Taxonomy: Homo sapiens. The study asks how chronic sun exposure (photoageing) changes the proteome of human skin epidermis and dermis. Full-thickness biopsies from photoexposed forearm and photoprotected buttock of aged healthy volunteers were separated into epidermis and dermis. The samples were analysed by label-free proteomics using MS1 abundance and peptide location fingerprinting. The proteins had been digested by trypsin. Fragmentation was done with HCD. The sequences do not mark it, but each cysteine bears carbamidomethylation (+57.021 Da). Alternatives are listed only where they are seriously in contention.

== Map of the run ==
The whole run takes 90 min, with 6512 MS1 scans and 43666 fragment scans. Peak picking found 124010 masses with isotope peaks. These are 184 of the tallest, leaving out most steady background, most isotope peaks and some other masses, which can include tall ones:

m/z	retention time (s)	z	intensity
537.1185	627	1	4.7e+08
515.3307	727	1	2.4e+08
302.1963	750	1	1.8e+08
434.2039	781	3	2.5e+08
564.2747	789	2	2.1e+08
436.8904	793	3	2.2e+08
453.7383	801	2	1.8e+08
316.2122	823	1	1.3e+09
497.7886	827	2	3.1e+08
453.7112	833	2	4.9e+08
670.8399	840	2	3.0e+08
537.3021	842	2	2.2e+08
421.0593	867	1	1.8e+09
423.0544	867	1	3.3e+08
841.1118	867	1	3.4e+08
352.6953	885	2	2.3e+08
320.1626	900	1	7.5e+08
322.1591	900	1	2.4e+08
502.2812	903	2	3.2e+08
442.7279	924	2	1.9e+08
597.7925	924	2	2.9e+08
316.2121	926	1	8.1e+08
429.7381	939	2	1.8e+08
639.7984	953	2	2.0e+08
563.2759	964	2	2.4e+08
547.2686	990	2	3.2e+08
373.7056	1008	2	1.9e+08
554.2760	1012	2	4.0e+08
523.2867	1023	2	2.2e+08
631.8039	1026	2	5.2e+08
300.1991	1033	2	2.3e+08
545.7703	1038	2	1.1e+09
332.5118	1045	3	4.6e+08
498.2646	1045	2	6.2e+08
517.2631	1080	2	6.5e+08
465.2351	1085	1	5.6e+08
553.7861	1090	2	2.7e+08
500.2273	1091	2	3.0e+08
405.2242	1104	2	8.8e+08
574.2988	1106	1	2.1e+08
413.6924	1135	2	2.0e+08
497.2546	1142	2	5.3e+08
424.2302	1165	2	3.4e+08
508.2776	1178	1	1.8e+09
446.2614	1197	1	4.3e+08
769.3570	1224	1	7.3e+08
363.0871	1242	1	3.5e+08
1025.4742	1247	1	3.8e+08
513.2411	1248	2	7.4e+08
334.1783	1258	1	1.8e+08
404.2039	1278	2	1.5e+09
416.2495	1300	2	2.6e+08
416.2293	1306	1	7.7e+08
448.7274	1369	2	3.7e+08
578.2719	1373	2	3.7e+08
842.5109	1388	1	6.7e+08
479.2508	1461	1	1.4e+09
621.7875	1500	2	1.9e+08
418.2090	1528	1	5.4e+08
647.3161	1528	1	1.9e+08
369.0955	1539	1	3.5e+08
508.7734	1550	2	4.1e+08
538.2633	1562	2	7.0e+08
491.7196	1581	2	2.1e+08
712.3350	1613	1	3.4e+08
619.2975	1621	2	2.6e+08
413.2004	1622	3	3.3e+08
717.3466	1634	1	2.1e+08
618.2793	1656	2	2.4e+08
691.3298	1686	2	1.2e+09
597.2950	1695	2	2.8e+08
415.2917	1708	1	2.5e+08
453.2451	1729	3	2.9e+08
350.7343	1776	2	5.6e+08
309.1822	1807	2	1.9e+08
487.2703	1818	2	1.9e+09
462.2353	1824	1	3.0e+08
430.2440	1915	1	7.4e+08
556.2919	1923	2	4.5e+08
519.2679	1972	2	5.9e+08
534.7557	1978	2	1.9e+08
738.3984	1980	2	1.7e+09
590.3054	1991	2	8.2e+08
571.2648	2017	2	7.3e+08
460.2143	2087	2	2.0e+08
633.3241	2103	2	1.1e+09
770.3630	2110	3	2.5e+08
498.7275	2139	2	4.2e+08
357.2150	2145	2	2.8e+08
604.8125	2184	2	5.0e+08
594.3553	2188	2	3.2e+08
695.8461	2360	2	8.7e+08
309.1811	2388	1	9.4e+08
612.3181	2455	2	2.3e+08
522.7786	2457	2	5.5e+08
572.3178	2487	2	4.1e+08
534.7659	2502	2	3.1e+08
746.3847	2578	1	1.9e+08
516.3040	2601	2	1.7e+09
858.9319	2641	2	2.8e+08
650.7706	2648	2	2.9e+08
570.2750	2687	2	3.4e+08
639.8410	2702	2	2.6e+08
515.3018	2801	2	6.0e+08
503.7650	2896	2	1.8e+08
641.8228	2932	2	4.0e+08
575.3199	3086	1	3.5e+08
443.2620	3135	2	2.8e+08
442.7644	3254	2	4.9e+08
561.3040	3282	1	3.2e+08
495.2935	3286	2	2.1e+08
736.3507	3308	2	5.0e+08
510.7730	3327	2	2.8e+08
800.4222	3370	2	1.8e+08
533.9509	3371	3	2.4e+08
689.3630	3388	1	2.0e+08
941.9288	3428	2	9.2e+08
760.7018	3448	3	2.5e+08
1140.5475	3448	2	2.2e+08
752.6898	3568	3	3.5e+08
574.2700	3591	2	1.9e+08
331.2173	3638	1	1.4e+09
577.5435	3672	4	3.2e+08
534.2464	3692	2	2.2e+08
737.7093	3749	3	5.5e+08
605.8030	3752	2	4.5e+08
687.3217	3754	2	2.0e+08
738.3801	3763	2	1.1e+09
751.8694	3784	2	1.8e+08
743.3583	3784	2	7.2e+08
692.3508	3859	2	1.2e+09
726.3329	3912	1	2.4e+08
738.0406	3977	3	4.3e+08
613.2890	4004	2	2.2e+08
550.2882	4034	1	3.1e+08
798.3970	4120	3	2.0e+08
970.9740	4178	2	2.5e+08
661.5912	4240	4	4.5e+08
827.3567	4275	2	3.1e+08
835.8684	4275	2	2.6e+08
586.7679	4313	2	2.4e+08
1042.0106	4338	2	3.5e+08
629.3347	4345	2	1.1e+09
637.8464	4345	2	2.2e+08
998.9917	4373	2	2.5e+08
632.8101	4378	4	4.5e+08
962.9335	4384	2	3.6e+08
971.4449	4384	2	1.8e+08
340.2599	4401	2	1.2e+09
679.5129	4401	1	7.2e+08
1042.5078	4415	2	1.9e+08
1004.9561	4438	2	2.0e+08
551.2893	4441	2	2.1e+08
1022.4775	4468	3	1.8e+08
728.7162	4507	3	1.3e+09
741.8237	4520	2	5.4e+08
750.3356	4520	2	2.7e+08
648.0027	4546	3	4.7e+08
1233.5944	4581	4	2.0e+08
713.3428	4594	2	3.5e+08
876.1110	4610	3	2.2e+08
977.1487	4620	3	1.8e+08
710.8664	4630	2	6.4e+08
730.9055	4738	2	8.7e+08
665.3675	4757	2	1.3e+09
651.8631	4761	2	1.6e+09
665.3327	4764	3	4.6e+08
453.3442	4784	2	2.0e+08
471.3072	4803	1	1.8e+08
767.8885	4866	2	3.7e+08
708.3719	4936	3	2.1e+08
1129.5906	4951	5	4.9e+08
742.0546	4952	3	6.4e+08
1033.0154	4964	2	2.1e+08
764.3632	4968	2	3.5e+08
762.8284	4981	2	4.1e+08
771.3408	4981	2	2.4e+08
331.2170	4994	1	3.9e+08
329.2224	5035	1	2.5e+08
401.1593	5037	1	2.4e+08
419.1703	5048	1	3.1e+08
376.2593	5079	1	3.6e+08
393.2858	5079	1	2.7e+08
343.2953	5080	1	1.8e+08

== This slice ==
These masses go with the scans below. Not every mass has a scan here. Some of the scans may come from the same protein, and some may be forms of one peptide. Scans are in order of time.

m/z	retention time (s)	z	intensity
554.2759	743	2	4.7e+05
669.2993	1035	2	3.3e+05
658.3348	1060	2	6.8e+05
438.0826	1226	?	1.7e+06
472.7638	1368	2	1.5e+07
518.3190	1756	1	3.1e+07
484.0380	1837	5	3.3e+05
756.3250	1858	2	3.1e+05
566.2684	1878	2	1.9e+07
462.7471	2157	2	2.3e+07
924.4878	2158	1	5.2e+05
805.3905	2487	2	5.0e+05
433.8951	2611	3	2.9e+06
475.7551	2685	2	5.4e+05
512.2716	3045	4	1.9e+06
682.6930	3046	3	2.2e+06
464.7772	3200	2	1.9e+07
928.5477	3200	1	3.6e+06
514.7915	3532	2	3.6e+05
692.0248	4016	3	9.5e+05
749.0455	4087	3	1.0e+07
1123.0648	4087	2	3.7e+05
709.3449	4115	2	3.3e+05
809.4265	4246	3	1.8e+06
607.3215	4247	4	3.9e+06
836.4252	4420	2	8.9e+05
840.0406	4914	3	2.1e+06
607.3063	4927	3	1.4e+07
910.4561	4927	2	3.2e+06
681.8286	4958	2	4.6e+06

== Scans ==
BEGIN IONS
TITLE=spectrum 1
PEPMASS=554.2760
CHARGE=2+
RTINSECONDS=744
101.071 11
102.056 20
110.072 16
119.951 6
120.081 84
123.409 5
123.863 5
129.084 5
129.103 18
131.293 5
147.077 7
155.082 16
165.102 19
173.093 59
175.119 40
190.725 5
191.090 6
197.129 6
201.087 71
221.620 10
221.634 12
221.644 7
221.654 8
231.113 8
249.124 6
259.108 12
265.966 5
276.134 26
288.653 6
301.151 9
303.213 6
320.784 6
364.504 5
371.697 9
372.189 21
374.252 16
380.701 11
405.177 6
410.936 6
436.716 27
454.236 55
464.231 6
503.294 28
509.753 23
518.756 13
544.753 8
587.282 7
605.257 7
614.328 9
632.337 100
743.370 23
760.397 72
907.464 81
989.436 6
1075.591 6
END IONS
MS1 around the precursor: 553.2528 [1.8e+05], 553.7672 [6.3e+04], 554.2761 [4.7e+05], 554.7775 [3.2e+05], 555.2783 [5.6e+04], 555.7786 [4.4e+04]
Annotation: y5 = 632.337 | imm. F = 120.081 | y7 = 907.464 | y6 = 760.397 | b2 = 201.087 | a2 = 173.093 | y7²⁺ = 454.236 | y1 = 175.119 | y4 = 503.294 | internal-FQ = 276.134 | y8-H2O²⁺ = 509.753 | y6-NH3 = 743.370 | y6-NH3²⁺ = 372.189 | imm. E = 102.056 | y3 = 374.252 | y8²⁺ = 518.756 | imm. Q = 101.071 | y6²⁺ = 380.701 | y5-H2O = 614.328 | y6-H2O²⁺ = 371.697 | b5 = 605.257 | y2 = 303.213 | internal-EFQ = 405.177
Candidate: AEFQEEAKR [99%]

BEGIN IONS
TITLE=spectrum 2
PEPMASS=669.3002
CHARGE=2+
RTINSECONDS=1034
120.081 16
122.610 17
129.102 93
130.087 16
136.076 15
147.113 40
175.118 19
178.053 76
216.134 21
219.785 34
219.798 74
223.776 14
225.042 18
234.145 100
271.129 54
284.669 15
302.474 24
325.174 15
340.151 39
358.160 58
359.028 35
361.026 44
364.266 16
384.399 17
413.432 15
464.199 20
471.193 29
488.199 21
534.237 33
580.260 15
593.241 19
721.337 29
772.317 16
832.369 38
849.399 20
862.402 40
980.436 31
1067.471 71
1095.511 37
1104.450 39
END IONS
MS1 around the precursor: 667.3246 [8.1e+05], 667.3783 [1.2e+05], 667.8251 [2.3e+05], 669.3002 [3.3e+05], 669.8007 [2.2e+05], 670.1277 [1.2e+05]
Annotation: y2 = 234.145 | y1-H2O = 129.102 | y9 = 1067.471 | b3 = 358.160 | b2 = 271.129 | y1 = 147.113 | b3-H2O = 340.151 | b9 = 1104.450 | y7-NH3 = 832.369 | y9²⁺ = 534.237 | y8 = 980.436 | b4-H2O = 471.193 | y6 = 721.337 | y2-H2O = 216.134 | internal-KEDD = 488.199 | y4 = 464.199 | y7 = 849.399 | y5 = 593.241 | y1-NH3 = 130.087
Candidate: (+27.99)-EISMQKEDDSK [90%]

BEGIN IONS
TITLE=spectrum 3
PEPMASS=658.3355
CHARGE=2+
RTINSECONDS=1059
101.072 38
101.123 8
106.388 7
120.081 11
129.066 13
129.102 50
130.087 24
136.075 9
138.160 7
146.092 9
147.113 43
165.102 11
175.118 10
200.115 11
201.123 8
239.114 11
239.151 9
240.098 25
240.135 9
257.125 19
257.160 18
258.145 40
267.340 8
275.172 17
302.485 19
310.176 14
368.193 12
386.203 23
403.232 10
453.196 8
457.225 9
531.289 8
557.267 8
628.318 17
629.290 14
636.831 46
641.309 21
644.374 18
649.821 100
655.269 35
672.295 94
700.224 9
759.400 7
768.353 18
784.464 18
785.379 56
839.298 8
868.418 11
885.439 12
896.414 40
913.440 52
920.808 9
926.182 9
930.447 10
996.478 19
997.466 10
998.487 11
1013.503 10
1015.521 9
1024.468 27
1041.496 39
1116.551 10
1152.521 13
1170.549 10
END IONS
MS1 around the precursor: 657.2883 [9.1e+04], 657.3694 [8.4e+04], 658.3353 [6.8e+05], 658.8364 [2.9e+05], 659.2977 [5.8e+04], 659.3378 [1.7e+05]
Annotation: prec-NH3²⁺ = 649.821 | b5 = 672.295 | b6 = 785.379 | b7 = 913.440 | y1-H2O = 129.102 | y1 = 147.113 | y2-NH3 = 258.145 | b7-NH3 = 896.414 | b8 = 1041.496 | imm. Q = 101.072 | b5-NH3 = 655.269 | b8-NH3 = 1024.468 | y1-NH3 = 130.087 | y3-NH3 = 386.203 | internal-QQ = 257.125 | y2-H2O = 257.160 | y5 = 644.374 | b6-NH3 = 768.353 | y2 = 275.172 | b9-NH3 = 1152.521 | a7 = 885.439 | b1 = 200.115 | a8 = 1013.503 | y3 = 403.232 | y9 = 1116.551 | b7²⁺ = 457.225 | b4 = 557.267 | y4 = 531.289 | y6 = 759.400
Candidate: (+43.01)-RVEEDIQQQK [85%]

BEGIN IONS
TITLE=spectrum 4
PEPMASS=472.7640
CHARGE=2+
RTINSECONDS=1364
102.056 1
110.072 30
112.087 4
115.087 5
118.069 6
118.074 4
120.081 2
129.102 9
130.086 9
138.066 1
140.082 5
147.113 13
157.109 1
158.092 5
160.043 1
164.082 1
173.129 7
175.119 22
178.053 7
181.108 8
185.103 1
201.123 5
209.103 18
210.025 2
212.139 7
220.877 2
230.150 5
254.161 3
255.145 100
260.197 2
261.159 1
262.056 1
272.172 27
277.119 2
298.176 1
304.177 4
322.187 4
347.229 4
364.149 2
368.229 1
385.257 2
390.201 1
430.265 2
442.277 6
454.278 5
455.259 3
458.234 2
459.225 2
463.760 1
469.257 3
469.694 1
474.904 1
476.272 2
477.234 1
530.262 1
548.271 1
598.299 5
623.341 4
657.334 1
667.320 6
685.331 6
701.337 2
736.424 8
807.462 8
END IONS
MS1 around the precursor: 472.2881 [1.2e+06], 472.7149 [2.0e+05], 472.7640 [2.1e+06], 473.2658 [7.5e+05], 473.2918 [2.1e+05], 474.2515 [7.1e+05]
Annotation: imm. H = 110.072 | b2 = 209.103 | y1 = 147.113 | y1-NH3 = 130.086 | y1-H2O = 129.102 | a2 = 181.108 | y6 = 736.424 | y7 = 807.462 | b6 = 685.331 | b6-H2O = 667.320 | b5 = 598.299 | y3 = 347.229 | b3-H2O = 304.177 | b3 = 322.187 | y5 = 623.341 | b4 = 469.257 | y2 = 260.197 | imm. F = 120.081 | y4 = 476.272 | internal-FES = 364.149 | a6 = 657.334 | imm. E = 102.056 | internal-LFE = 390.201 | prec-H2O²⁺ = 463.760 | internal-LFES = 477.234
Candidate: HALFESIK [99%]

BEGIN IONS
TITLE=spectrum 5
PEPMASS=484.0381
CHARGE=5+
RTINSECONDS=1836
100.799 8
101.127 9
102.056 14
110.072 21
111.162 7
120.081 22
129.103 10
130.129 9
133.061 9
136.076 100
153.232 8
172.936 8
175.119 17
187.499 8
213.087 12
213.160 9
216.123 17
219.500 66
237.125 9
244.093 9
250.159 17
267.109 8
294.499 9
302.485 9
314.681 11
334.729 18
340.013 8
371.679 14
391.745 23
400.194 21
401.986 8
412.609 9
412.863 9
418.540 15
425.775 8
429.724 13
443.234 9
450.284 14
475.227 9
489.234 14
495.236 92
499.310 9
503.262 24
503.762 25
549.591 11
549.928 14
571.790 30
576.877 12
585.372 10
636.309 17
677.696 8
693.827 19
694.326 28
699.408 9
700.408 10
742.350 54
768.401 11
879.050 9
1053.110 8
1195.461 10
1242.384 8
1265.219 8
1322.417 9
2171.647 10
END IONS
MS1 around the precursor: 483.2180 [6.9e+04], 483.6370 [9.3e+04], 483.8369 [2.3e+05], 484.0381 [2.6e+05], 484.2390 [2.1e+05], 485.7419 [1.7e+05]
Annotation: imm. Y = 136.076 | y12³⁺ = 495.236 | y12²⁺ = 742.350 | y9²⁺ = 571.790 | y11²⁺ isotope = 694.326 | y8²⁺ isotope = 503.762 | y8²⁺ = 503.262 | imm. F = 120.081 | b3 = 400.194 | imm. H = 110.072 | y11²⁺ = 693.827 | y4²⁺ = 250.159 | y10²⁺ = 636.309 | y1 = 175.119 | imm. E = 102.056 | y13³⁺ isotope = 549.928 | y7²⁺ = 429.724 | internal-PD = 213.087 | y5²⁺ = 314.681 | b7 = 768.401 | y13³⁺ = 549.591 | y4 = 499.310 | b2 = 244.093 | internal-EH = 267.109
Candidate: DQRPLGTYPDEHFTEEAPRR at M+2 [99%]

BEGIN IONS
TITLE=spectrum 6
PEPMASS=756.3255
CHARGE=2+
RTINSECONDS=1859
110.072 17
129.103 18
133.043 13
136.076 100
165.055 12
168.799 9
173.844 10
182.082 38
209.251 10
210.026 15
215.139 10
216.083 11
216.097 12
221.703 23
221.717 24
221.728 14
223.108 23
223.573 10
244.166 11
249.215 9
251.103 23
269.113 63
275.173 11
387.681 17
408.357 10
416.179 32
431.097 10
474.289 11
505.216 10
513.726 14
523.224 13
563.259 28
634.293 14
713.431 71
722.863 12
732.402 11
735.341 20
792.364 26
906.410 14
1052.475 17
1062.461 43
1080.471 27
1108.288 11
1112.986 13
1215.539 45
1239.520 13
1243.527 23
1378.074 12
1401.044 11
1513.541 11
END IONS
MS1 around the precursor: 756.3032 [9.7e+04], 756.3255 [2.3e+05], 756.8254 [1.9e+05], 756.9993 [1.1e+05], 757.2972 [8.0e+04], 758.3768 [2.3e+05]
Annotation: imm. Y = 136.076 | y2 = 269.113 | a12 = 1215.539 | b11-H2O = 1062.461 | y1 = 182.082 | b5 = 563.259 | b11 = 1080.471 | b8 = 792.364 | b12 = 1243.527 | y2-H2O = 251.103 | b7 = 735.341 | b8-H2O²⁺ = 387.681 | a11 = 1052.475 | b6 = 634.293 | b9 = 906.410
Candidate: RGSFDATGNSSYSY [99%]

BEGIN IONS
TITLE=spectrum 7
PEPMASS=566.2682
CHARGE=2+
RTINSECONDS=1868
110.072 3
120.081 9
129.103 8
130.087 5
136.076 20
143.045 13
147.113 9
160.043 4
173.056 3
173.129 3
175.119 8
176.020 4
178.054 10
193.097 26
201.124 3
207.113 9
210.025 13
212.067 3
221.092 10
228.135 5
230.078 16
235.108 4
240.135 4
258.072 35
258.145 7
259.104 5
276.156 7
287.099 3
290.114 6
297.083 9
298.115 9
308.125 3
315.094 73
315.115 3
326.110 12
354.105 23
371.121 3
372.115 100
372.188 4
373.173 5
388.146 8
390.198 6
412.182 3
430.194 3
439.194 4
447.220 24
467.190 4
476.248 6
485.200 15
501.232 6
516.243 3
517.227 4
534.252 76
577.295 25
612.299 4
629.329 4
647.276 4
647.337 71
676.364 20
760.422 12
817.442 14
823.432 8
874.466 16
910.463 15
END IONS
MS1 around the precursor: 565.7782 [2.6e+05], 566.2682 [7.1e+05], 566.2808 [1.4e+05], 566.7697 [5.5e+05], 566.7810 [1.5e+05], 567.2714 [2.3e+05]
Annotation: b3 = 372.115 | y5 = 647.337 | b2 = 258.072 | b3-H2O = 354.105 | y7 = 874.466 | a2 = 230.078 | b4 = 485.200 | b1 = 143.045 | y6 = 760.422 | y1 = 147.113 | y1-H2O = 129.103 | internal-EKEN = 501.232 | y3 = 390.198 | y3-NH3 = 373.173 | y1-NH3 = 130.087 | y3-H2O = 372.188 | y5-H2O = 629.329 | b4-H2O = 467.190
Candidate: (+27.99)-NDNLEKENK [75%]; else (+27.99)-NDNLEKNEK [10%]

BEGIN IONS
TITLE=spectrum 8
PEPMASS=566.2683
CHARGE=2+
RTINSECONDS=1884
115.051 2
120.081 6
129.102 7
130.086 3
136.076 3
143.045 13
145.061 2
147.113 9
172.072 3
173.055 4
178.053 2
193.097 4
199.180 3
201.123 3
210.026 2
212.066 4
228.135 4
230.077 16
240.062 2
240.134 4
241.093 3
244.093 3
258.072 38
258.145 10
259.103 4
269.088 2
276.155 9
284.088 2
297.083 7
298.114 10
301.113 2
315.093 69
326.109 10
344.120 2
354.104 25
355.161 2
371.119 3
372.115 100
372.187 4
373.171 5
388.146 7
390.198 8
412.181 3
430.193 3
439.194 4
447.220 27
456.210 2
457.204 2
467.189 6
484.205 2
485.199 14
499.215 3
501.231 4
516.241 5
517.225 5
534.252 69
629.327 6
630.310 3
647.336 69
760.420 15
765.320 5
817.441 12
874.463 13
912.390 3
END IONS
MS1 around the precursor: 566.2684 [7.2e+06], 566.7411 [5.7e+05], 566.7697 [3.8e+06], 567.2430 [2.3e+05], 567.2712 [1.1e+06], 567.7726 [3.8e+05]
Annotation: b3 = 372.115 | y5 = 647.336 | b2 = 258.072 | b3-H2O = 354.104 | a2 = 230.077 | y6 = 760.420 | b4 = 485.199 | y7 = 874.463 | b1 = 143.045 | internal-EK = 258.145 | y1 = 147.113 | y3 = 390.198 | y1-H2O = 129.102 | b4-H2O = 467.189 | y5-H2O = 629.327 | y3-NH3 = 373.171 | internal-EKEN = 501.231 | y3-H2O = 372.187 | internal-NL = 228.135 | internal-EK-H2O = 240.134 | y1-NH3 = 130.086 | y5-NH3 = 630.310 | internal-EN = 244.093 | a3 = 344.120 | a4 = 457.204 | b2-H2O = 240.062 | a1 = 115.051 | b8-H2O²⁺ = 484.205
Candidate: (+27.99)-NDNLEKENK [70%]; else (+27.99)-NDNLEKNEK [15%]

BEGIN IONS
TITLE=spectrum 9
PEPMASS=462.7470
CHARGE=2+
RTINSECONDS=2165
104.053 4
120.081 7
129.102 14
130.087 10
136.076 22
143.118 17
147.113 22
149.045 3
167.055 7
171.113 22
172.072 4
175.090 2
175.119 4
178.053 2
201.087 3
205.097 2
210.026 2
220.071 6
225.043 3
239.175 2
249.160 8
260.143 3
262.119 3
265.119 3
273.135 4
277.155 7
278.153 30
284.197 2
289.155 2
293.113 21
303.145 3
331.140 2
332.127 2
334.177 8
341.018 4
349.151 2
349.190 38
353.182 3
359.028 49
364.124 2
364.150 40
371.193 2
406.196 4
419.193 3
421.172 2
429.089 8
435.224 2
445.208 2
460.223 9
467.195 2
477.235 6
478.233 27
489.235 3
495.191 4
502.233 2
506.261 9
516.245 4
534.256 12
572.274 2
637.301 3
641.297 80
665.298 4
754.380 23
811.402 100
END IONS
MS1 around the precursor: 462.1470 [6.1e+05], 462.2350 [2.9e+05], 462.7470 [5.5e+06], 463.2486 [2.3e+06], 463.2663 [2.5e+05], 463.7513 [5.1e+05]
Annotation: y7 = 811.402 | y5 = 641.297 | internal-YEA = 364.150 | y3 = 349.190 | y2 = 278.153 | y4 = 478.233 | y6 = 754.380 | y1 = 147.113 | imm. Y = 136.076 | b2 = 171.113 | internal-YE = 293.113 | a2 = 143.118 | y1-H2O = 129.102 | y1-NH3 = 130.087 | y4-H2O = 460.223 | internal-GIY = 334.177 | internal-IY-CO = 249.160 | internal-IY = 277.155 | internal-IYEA = 477.235 | internal-IYE = 406.196 | imm. M = 104.053 | internal-YEAM = 495.191 | y2-H2O = 260.143 | internal-EA = 201.087 | internal-YE-CO = 265.119 | b3 = 284.197 | internal-EAM = 332.127
Candidate: LGIYEAMK [99%]

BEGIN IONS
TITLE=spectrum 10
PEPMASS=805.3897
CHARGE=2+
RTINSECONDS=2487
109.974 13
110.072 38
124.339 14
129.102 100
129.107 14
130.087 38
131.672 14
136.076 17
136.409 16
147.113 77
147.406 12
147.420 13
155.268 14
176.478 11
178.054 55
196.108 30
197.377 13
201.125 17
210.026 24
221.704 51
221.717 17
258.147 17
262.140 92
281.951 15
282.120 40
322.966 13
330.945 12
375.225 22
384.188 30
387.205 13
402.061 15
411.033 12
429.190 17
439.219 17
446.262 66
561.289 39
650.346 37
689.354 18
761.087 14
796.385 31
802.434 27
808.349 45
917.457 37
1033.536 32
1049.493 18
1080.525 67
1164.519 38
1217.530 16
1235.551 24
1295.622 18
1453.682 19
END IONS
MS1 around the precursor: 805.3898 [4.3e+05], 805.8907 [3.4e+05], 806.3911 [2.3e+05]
Annotation: a1 = 129.102 | y2 = 262.140 | y1 = 147.113 | y9 = 1080.525 | y4 = 446.262 | b7 = 808.349 | y5 = 561.289 | y1-NH3 = 130.087 | b10 = 1164.519 | y8 = 917.457 | prec-H2O²⁺ = 796.385 | b4-H2O = 384.188 | y7 = 802.434 | b11 = 1235.551 | y3 = 375.225 | y13 = 1453.682 | b9 = 1049.493 | y11 = 1295.622 | y6 = 689.354 | b2 = 258.147 | imm. Y = 136.076
Candidate: (+27.99)-KTGSQYDIQDAIDK [85%]; else KT(+27.99)GSQYDIQDAIDK [5%]

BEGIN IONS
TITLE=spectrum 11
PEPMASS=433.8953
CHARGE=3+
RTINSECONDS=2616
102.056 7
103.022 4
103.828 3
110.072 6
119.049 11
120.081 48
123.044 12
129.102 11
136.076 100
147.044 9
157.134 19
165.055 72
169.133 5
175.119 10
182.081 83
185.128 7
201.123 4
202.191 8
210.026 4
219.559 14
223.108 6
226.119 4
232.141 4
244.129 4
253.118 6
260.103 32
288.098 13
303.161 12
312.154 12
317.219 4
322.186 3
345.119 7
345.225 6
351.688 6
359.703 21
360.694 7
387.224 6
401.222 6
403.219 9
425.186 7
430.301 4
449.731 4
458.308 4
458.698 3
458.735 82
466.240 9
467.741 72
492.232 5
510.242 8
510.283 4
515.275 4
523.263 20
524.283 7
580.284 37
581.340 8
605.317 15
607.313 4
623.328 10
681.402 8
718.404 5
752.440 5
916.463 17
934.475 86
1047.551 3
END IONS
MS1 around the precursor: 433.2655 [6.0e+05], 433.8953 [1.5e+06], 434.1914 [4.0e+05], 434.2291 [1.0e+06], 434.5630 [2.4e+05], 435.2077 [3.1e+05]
Annotation: imm. Y = 136.076 | b8 = 934.475 | y1 = 182.081 | b8-H2O²⁺ = 458.735 | b8²⁺ = 467.741 | internal-IA-CO = 157.134 | b8-H2O = 916.463 | b5-H2O = 605.317 | b5-H2O²⁺ = 303.161 | internal-PVD = 312.154 | b5 = 623.328 | b4 = 510.242 | b9²⁺ = 524.283 | a1 = 102.056 | internal-IA = 185.128 | b6²⁺ = 360.694 | b7-H2O²⁺ = 401.222 | imm. H = 110.072 | y2 = 253.118 | b6-H2O²⁺ = 351.688 | b4-H2O = 492.232 | b9-H2O²⁺ = 515.275 | b9 = 1047.551
Candidate: ESHRLPVDIAY [99%]

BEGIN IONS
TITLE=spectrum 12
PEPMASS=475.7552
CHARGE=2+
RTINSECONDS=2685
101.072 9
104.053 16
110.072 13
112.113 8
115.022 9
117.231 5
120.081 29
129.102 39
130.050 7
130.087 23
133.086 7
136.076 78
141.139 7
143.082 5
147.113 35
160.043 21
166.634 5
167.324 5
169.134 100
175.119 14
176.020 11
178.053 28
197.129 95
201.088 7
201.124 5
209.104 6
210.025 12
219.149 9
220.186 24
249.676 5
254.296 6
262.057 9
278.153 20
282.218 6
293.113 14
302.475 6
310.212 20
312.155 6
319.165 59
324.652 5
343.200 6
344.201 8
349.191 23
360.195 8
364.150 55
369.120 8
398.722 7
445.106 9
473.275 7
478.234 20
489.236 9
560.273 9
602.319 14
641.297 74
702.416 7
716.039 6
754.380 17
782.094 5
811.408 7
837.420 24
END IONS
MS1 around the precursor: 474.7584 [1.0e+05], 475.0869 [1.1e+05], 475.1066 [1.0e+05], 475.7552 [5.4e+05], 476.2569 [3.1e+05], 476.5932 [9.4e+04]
Compared with scan 9, this peptide measures about 26.02 Da heavier. Recurring here: scan 9's y1, y2, y3, y4, y5, y6 and y7. Moved by the same mass: that scan's b2 to 197.129, b3 to 310.212.
Annotation: a2 = 169.134 | b2 = 197.129 | imm. Y = 136.076 | y5 = 641.297 | internal-YEA = 364.150 | y1-H2O = 129.102 | y1 = 147.113 | y1-NH3 = 130.087 | y3 = 349.191 | y2 = 278.153 | b3 = 310.212 | y4 = 478.234 | y6 = 754.380 | imm. M = 104.053 | internal-YE = 293.113 | b5 = 602.319 | a1 = 112.113 | b4 = 473.275 | y7 = 811.408 | internal-EA = 201.088 | a3 = 282.218
Candidate: (+26.02)-LGIYEAMK [85%]

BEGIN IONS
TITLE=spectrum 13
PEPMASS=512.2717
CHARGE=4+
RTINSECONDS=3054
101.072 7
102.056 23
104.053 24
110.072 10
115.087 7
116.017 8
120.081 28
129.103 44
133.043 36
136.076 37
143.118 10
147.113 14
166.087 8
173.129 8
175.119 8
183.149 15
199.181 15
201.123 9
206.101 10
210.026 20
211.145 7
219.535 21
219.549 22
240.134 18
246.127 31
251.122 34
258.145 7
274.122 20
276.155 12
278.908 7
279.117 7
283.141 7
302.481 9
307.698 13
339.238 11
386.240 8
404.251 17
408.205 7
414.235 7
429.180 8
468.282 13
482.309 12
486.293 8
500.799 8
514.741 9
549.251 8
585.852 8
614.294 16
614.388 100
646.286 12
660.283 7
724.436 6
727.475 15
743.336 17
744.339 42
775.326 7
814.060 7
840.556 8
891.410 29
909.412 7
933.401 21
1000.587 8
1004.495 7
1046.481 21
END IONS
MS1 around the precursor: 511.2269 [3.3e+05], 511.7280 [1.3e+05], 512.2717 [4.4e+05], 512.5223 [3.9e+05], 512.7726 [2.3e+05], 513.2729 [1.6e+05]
Annotation: y5 = 614.388 | y1-H2O = 129.103 | a1 = 133.043 | a2 = 246.127 | imm. E = 102.056 | b9 = 1046.481 | b8 = 933.401 | b2 = 274.122 | y3 = 404.251 | y6 = 727.475 | y1 = 147.113 | internal-PLKE = 468.282 | y5²⁺ = 307.698 | b5 = 646.286 | y2 = 276.155 | internal-PLK = 339.238 | b9-H2O²⁺ = 514.741 | y8²⁺ = 500.799 | y8 = 1000.587 | y3-H2O = 386.240 | y7 = 840.556 | y10²⁺ = 585.852 | b6 = 775.326 | y2-H2O = 258.145
Candidate: CIKDEETGLCLLPLKEK [99%]

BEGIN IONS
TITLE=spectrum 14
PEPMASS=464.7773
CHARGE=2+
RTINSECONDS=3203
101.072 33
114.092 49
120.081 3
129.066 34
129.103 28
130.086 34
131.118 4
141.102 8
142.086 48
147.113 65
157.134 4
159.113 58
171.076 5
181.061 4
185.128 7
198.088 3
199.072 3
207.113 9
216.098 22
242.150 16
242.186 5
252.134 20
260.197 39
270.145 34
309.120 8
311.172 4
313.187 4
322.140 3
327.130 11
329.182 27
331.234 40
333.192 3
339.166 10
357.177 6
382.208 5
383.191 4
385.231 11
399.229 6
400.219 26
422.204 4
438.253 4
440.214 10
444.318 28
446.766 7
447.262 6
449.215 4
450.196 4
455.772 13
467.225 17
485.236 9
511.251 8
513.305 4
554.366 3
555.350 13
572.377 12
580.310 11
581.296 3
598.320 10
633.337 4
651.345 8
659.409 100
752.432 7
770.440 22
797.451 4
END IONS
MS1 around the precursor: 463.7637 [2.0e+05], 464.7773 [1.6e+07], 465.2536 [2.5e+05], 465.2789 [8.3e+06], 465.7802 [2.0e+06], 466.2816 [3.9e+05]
Annotation: y1 = 147.113 | y3 = 331.234 | y2 = 260.197 | y1-NH3 = 130.086 | imm. Q = 101.072 | y1-H2O = 129.103 | y4 = 444.318 | a3 = 329.182 | b4-H2O = 467.225 | y5-NH3 = 555.350 | prec-H2O²⁺ = 455.772 | y5 = 572.377 | b5-H2O = 580.310 | b3-H2O = 339.166 | b5 = 598.320 | b4 = 485.236 | b6-H2O = 651.345 | b3 = 357.177 | y7-H2O²⁺ = 399.229 | y2-H2O = 242.186 | y7-H2O = 797.451 | internal-QLA = 313.187 | b5-NH3 = 581.296
Candidate: IENQLAIK [95%]; else EINQLAIK [5%]

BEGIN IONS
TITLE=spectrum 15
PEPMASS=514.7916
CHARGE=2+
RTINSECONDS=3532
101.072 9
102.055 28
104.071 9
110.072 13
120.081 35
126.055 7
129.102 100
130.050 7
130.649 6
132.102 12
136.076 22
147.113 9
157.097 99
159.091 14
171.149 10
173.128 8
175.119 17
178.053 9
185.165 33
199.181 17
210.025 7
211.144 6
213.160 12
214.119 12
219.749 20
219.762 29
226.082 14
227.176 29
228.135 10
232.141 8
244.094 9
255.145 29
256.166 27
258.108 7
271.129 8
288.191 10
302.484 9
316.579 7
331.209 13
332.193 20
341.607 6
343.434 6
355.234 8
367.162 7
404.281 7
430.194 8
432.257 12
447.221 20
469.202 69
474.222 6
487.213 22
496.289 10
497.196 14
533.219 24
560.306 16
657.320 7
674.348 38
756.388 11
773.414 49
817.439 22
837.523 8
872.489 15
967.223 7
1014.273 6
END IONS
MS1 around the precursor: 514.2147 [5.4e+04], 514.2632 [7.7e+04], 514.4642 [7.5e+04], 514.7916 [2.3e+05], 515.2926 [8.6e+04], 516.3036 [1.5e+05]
Annotation: a1 = 129.102 | b1 = 157.097 | y7 = 773.414 | y6 = 674.348 | b2 = 256.166 | y4 = 447.221 | y3 = 332.193 | y5 = 560.306 | y8 = 872.489 | y7-NH3 = 756.388 | y1 = 147.113 | b3 = 355.234 | y4-NH3 = 430.194 | y6-NH3 = 657.320
Candidate: (+43.01)-LVVNIDNAK [90%]

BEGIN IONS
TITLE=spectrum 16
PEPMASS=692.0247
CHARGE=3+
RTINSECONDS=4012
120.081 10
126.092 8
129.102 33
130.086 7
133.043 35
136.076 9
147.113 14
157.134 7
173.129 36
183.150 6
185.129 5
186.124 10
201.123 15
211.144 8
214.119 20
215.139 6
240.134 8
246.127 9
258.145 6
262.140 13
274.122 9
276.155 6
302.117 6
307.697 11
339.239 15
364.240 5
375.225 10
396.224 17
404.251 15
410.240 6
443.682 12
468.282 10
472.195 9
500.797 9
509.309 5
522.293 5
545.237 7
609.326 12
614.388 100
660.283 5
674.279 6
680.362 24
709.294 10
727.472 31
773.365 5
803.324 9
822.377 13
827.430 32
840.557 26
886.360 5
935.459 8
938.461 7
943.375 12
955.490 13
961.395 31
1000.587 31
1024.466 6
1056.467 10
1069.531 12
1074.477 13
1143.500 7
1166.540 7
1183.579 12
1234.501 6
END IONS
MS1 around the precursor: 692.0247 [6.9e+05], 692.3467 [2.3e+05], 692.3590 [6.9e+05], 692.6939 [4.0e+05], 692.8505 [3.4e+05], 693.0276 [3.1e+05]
Relative to scan 13, this peptide measures about 27.99 Da heavier. Shared peaks include scan 13's y2, y3, y5, y5²⁺, y6, y7, y8 and y8²⁺. Shifted by that mass: that scan's b2 to 302.117, b5 to 674.279, b6 to 803.324, b8 to 961.395, b9 to 1074.477.
Annotation: y5 = 614.388 | imm. C(cam) = 133.043 | y1-H2O = 129.102 | b8 = 961.395 | y8 = 1000.587 | y6 = 727.472 | y7 = 840.557 | internal-PLK = 339.239 | y3 = 404.251 | y1 = 147.113 | b9 = 1074.477 | b7-H2O²⁺ = 443.682 | b8-H2O = 943.375 | y5²⁺ = 307.697 | b9-H2O = 1056.467 | internal-PLKE = 468.282 | b8-H2O²⁺ = 472.195 | y8²⁺ = 500.797 | b6 = 803.324 | a2 = 274.122 | internal-LP = 211.144 | y1-NH3 = 130.086 | b4 = 545.237 | b10 = 1234.501 | y2-H2O = 258.145 | internal-LP-CO = 183.150 | y2 = 276.155 | b5 = 674.279 | b2 = 302.117 | y6²⁺ = 364.240 | b7-H2O = 886.360
Candidate: (+27.99)-CIKDEETGLCLLPLKEK [80%]

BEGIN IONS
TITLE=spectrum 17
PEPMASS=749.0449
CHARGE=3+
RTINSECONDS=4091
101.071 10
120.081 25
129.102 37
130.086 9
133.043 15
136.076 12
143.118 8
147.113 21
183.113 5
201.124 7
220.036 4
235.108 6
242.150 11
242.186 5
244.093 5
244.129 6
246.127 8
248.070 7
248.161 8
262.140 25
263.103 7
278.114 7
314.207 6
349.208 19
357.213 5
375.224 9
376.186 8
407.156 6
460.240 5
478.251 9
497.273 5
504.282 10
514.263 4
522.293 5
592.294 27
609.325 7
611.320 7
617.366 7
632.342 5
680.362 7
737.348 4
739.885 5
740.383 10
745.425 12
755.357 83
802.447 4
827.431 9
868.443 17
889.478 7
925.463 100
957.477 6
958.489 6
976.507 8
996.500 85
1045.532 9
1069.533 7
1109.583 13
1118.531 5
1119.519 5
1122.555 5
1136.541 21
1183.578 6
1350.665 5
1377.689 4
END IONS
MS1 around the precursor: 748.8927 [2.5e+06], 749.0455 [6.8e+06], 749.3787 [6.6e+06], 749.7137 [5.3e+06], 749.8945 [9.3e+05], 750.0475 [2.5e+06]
Annotation: y8 = 925.463 | y9 = 996.500 | y6 = 755.357 | y1-H2O = 129.102 | y5 = 592.294 | imm. F = 120.081 | y1 = 147.113 | b10 = 1136.541 | y3 = 349.208 | y7 = 868.443 | imm. C(cam) = 133.043 | y10 = 1109.583 | imm. Y = 136.076 | b6 = 745.425 | internal-LQ = 242.150 | imm. Q = 101.071 | b4 = 504.282 | y4 = 478.251 | y1-NH3 = 130.086 | internal-DFL = 376.186 | b9 = 976.507 | y2 = 248.161 | b5 = 617.366 | internal-YN = 278.114 | internal-DF = 263.103 | b8 = 889.478 | internal-SC = 248.070 | internal-YNE = 407.156 | internal-DF-CO = 235.108 | b4-NH3²⁺ = 244.129 | b2 = 242.186 | b10-H2O = 1118.531 | b10-NH3 = 1119.519 | internal-NE = 244.093 | y4-H2O = 460.240 | b3 = 357.213 | y6-H2O = 737.348 | b7 = 802.447 | b13 = 1377.689
Candidate: IKDFLQGSSCIAGIYNETTK [99%]

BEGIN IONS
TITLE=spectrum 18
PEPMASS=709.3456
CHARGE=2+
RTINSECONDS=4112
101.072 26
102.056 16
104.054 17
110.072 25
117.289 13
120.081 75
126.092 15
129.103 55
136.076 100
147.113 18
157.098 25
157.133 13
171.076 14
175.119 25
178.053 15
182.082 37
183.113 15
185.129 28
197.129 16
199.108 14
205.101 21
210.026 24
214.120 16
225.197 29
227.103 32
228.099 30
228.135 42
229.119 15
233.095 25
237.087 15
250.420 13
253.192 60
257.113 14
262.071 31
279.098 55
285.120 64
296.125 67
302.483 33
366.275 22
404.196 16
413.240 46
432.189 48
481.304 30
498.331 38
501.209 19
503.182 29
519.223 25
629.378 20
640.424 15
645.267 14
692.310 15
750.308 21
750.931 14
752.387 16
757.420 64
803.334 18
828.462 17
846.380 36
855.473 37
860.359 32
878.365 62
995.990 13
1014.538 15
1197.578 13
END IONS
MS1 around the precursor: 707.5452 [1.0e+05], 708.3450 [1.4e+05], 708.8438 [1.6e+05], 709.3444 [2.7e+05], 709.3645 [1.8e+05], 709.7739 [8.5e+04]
Annotation: -
Candidate: unidentified

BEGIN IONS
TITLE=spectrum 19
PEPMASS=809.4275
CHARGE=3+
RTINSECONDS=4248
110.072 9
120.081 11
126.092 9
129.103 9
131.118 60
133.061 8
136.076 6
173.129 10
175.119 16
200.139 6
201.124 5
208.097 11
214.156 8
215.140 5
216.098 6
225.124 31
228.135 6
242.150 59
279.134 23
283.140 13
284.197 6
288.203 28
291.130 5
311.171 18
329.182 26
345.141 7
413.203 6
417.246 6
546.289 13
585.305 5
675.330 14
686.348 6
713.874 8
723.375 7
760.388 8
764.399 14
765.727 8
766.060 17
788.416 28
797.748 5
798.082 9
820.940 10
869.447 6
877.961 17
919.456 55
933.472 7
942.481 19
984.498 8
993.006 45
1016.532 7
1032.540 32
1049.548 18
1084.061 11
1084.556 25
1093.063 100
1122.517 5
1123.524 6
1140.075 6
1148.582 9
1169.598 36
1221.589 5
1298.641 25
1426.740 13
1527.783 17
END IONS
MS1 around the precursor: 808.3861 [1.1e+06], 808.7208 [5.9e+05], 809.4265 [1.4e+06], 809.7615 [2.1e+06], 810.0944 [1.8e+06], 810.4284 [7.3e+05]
Annotation: y18²⁺ = 1093.063 | b2 = 242.150 | y7 = 919.456 | y16²⁺ = 993.006 | y9 = 1169.598 | y8 = 1032.540 | b2-NH3 = 225.124 | y2 = 288.203 | y6 = 788.416 | b3 = 329.182 | y10 = 1298.641 | y18-NH3²⁺ = 1084.556 | y15²⁺ = 942.481 | y17²⁺ = 1049.548 | b3-H2O = 311.171 | y14²⁺ = 877.961 | y12 = 1527.783 | y1 = 175.119 | y12²⁺ = 764.399 | y5 = 675.330 | y11 = 1426.740 | y4 = 546.289 | y18-H2O²⁺ = 1084.061 | y13²⁺ = 820.940 | internal-SL-CO = 173.129 | imm. H = 110.072 | y19-NH3²⁺ = 1148.582 | y16-NH3²⁺ = 984.498 | a2 = 214.156 | y11²⁺ = 713.874 | y15-H2O²⁺ = 933.472 | internal-TEN = 345.141 | y14-NH3²⁺ = 869.447 | y3 = 417.246 | internal-QS = 216.098 | internal-NL-CO = 200.139 | internal-NL = 228.135 | internal-SL = 201.124 | internal-LT = 215.140 | y9²⁺ = 585.305
Candidate: LQSLTENLTKEHLMLEEELR [99%]

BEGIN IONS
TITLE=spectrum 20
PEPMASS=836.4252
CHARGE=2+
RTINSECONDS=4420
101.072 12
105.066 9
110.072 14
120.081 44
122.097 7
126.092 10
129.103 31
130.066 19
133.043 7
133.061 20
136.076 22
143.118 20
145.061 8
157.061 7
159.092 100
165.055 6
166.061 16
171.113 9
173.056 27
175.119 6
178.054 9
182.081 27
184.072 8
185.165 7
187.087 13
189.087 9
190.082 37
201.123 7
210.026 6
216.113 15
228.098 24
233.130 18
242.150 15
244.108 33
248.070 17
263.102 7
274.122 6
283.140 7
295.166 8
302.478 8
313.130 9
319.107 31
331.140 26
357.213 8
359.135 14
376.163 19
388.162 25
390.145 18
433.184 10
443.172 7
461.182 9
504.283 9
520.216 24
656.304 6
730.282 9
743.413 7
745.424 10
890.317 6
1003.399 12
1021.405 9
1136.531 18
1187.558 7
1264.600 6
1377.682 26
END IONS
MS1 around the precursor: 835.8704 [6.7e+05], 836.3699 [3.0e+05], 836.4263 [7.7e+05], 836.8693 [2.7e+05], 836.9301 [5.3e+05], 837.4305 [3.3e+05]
Compared with scan 17, the neutral mass is about 573.28 Da lighter. The peaks in common include scan 17's b3, b4, b6, b10 and b13. Moved by the same mass: that scan's y6 to 182.081 (y1 here), y7 to 295.166 (y2 here).
Annotation: imm. F = 120.081 | y1 = 182.081 | b13 = 1377.682 | imm. Y = 136.076 | b10 = 1136.531 | imm. Q = 101.072 | b6 = 745.424 | b4 = 504.283 | y2 = 295.166 | b3 = 357.213 | imm. C(cam) = 133.043
Candidate: IKDFLQGSSCIAGIY [90%]

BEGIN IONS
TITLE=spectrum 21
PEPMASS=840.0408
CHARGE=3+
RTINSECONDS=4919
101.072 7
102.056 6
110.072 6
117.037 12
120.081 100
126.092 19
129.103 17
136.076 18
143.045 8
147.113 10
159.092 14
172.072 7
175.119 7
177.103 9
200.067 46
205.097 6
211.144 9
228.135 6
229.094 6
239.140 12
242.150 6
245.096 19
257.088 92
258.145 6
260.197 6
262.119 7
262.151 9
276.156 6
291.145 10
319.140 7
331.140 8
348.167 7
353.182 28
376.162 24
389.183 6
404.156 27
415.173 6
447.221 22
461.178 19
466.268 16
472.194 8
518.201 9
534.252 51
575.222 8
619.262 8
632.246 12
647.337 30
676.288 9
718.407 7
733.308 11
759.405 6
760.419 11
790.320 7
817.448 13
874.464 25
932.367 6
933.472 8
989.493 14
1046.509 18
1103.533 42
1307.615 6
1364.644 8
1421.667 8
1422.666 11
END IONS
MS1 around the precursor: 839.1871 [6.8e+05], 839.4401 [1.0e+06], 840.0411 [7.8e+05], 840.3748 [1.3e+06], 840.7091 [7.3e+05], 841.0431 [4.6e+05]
Annotation: y5 = 447.221 | y1-H2O = 129.103 | imm. W = 159.092 | y9 = 733.308 | y1 = 147.113 | y8 = 676.288 | b6 = 472.194 | b3 = 172.072 | b4 = 229.094 | b5 = 415.173
Candidate: GGGGWGSWGGGRGGGGGAGKGGGGDGGGQ(+0.98)GGK at M+1 [75%]

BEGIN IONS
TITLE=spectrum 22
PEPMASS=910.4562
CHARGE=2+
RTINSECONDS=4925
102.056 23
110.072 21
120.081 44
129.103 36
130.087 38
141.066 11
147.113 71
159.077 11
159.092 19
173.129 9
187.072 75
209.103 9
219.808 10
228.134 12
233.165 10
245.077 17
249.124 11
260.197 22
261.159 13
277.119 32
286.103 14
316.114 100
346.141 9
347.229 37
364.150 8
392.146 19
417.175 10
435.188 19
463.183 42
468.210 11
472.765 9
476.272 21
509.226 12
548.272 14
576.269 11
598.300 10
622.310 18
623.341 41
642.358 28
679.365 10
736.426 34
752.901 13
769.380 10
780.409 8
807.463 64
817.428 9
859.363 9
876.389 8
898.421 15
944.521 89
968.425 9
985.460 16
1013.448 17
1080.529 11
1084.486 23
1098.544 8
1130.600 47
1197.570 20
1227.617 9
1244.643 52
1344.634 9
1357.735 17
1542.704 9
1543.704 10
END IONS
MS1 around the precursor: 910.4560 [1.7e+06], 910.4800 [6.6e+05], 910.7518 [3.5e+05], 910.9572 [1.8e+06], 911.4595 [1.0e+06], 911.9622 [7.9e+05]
Relative to scan 4, this peptide measures about 875.38 Da heavier. Recurring here: that scan's y1, y2, y3, y4, y5, y6 and y7. Moved by the same mass: scan 4's b2 to 1084.486 (b9 here), b3 to 1197.570 (b10 here), b4 to 1344.634 (b11 here).
Annotation: b3 = 316.114 | y8 = 944.521 | b2 = 187.072 | y1 = 147.113 | y7 = 807.463 | y10 = 1244.643 | y9 = 1130.600 | imm. F = 120.081 | b4 = 463.183 | y5 = 623.341 | y1-NH3 = 130.087 | y3 = 347.229 | y1-H2O = 129.103 | y6 = 736.426 | internal-EF = 277.119 | imm. E = 102.056 | b9 = 1084.486 | y2 = 260.197 | y4 = 476.272 | imm. H = 110.072 | b10 = 1197.570 | imm. W = 159.092 | internal-DEF = 392.146 | a4 = 435.188 | internal-DE = 245.077 | b8 = 1013.448 | y11 = 1357.735 | a8 = 985.460 | a5 = 548.272 | internal-FL = 261.159 | y12²⁺ = 752.901 | internal-NWHA = 509.226 | internal-LN = 228.134 | b5 = 576.269 | a2 = 159.077 | internal-EF-CO = 249.124 | y11²⁺ = 679.365 | internal-FL-CO = 233.165 | b13-H2O isotope = 1543.704 | internal-HA = 209.103 | b11 = 1344.634 | internal-FES-H2O = 346.141 | y13²⁺ = 817.428 | y10-NH3 = 1227.617 | b13-H2O = 1542.704 | y8²⁺ = 472.765 | b7-NH3 = 859.363 | b7 = 876.389 | internal-FES = 364.150
Candidate: ADEFLNWHALFESIK [99%]

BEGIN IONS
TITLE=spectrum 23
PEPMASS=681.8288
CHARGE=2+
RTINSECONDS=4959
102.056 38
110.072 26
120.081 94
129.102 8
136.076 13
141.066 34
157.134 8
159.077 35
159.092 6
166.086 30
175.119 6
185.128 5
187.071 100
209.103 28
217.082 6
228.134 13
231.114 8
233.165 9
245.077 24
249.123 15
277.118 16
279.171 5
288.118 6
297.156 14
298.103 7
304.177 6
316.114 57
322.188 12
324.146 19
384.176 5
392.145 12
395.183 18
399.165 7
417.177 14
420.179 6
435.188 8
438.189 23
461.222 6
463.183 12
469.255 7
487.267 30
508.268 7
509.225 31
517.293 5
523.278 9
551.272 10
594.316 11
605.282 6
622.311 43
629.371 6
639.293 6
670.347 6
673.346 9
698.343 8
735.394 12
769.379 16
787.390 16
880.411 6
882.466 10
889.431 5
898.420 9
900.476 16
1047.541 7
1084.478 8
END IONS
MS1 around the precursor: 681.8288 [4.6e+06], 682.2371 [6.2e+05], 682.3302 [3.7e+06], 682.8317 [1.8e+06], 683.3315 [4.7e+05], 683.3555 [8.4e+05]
Compared with scan 22, this peptide measures about 457.25 Da lighter. Recurring here: that scan's b2, b3, b4 and b9. Shifted by that mass: that scan's y5 to 166.086 (y1 here), y6 to 279.171 (y2 here), y8 to 487.267 (y4 here), y9 to 673.346 (y5 here), y10 to 787.390 (y6 here).
Annotation: b2 = 187.071 | imm. F = 120.081 | b3 = 316.114 | imm. E = 102.056 | a2 = 159.077 | internal-NWHA = 509.225 | y1 = 166.086 | y4 = 487.267 | internal-HA = 209.103 | imm. H = 110.072 | internal-DE = 245.077 | internal-NWH = 438.189 | internal-WH = 324.146 | internal-WHA = 395.183 | y6 = 787.390 | internal-EF = 277.118 | y7 = 900.476 | internal-EF-CO = 249.123 | internal-LN = 228.134 | b4 = 463.183 | internal-DEF = 392.145 | internal-HAL = 322.188 | internal-LNWH = 551.272 | y5 = 673.346 | b9 = 1084.478 | a4 = 435.188 | internal-AL-CO = 157.134 | b3-H2O = 298.103 | internal-WHAL = 508.268 | y8 = 1047.541 | y4-H2O = 469.255 | imm. W = 159.092 | internal-DE-CO = 217.082 | a3 = 288.118 | y2 = 279.171 | internal-AL = 185.128
Candidate: ADEFLNWHALF [99%]

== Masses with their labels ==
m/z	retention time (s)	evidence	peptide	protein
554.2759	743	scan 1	AEFQEEAKR	DSP
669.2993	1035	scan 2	(+27.99)-EISMQKEDDSK	DSP
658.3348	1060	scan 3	(+43.01)-RVEEDIQQQK	DSP
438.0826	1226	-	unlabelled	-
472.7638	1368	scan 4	HALFESIK	KRTDAP (or a close relative)
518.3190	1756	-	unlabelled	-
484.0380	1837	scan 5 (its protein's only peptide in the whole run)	DQRPLGTYPDEHFTEEAPRR at M+2	ALOXE3 (or a close relative) (rests on one peptide)
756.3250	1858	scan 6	RGSFDATGNSSYSY	DSP
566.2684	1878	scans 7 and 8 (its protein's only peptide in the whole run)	(+27.99)-NDNLEKENK (uncertain)	ANKRD20A8P (or a close relative), if the peptide is right (rests on one peptide)
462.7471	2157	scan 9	LGIYEAMK	DSP
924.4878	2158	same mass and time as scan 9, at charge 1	LGIYEAMK	DSP
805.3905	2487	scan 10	(+27.99)-KTGSQYDIQDAIDK (site uncertain)	DSP
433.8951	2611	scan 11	ESHRLPVDIAY	DSP
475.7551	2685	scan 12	(+26.02)-LGIYEAMK	DSP
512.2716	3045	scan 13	CIKDEETGLCLLPLKEK	DSP
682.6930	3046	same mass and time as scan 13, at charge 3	CIKDEETGLCLLPLKEK	DSP
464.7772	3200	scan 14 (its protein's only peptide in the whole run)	IENQLAIK	SYNE2 (rests on one peptide)
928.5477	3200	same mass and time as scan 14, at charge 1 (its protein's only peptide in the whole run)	IENQLAIK	SYNE2 (rests on one peptide)
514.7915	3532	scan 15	(+43.01)-LVVNIDNAK	KRT34 (or a close relative)
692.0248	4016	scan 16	(+27.99)-CIKDEETGLCLLPLKEK (uncertain)	DSP, if the peptide is right
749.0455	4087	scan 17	IKDFLQGSSCIAGIYNETTK	DSP
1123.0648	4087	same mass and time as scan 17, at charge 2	IKDFLQGSSCIAGIYNETTK	DSP
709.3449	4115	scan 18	unlabelled	-
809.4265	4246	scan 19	LQSLTENLTKEHLMLEEELR	DSP
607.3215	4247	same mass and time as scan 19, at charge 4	LQSLTENLTKEHLMLEEELR	DSP
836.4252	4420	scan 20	IKDFLQGSSCIAGIY	DSP
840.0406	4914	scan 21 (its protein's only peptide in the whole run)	GGGGWGSWGGGRGGGGGAGKGGGGDGGGQ(+0.98)GGK at M+1 (uncertain)	FBLL1, if the peptide is right (rests on one peptide)
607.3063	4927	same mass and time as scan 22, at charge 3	ADEFLNWHALFESIK	KRTDAP (or a close relative)
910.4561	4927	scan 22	ADEFLNWHALFESIK	KRTDAP (or a close relative)
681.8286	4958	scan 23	ADEFLNWHALF	KRTDAP (or a close relative)

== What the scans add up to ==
- Scans 1, 2, 3, 6, 9, 10, 11, 12, 13, 17, 19 and 20: 11 peptides of Desmoplakin (DSP, P15924). These scans cover residues 1223-1233, 1332-1340, 1425-1434, 1706-1725, 2250-2269, 2272-2279, 2382-2392, 2433-2449, 2523-2536 and 2847-2860 of its 2871 residues. Scan 16 may belong here too.
- Scans 4, 22 and 23: 3 peptides of Keratinocyte differentiation-associated protein (KRTDAP, P60985). These scans cover residues 60-74 of its 99 residues.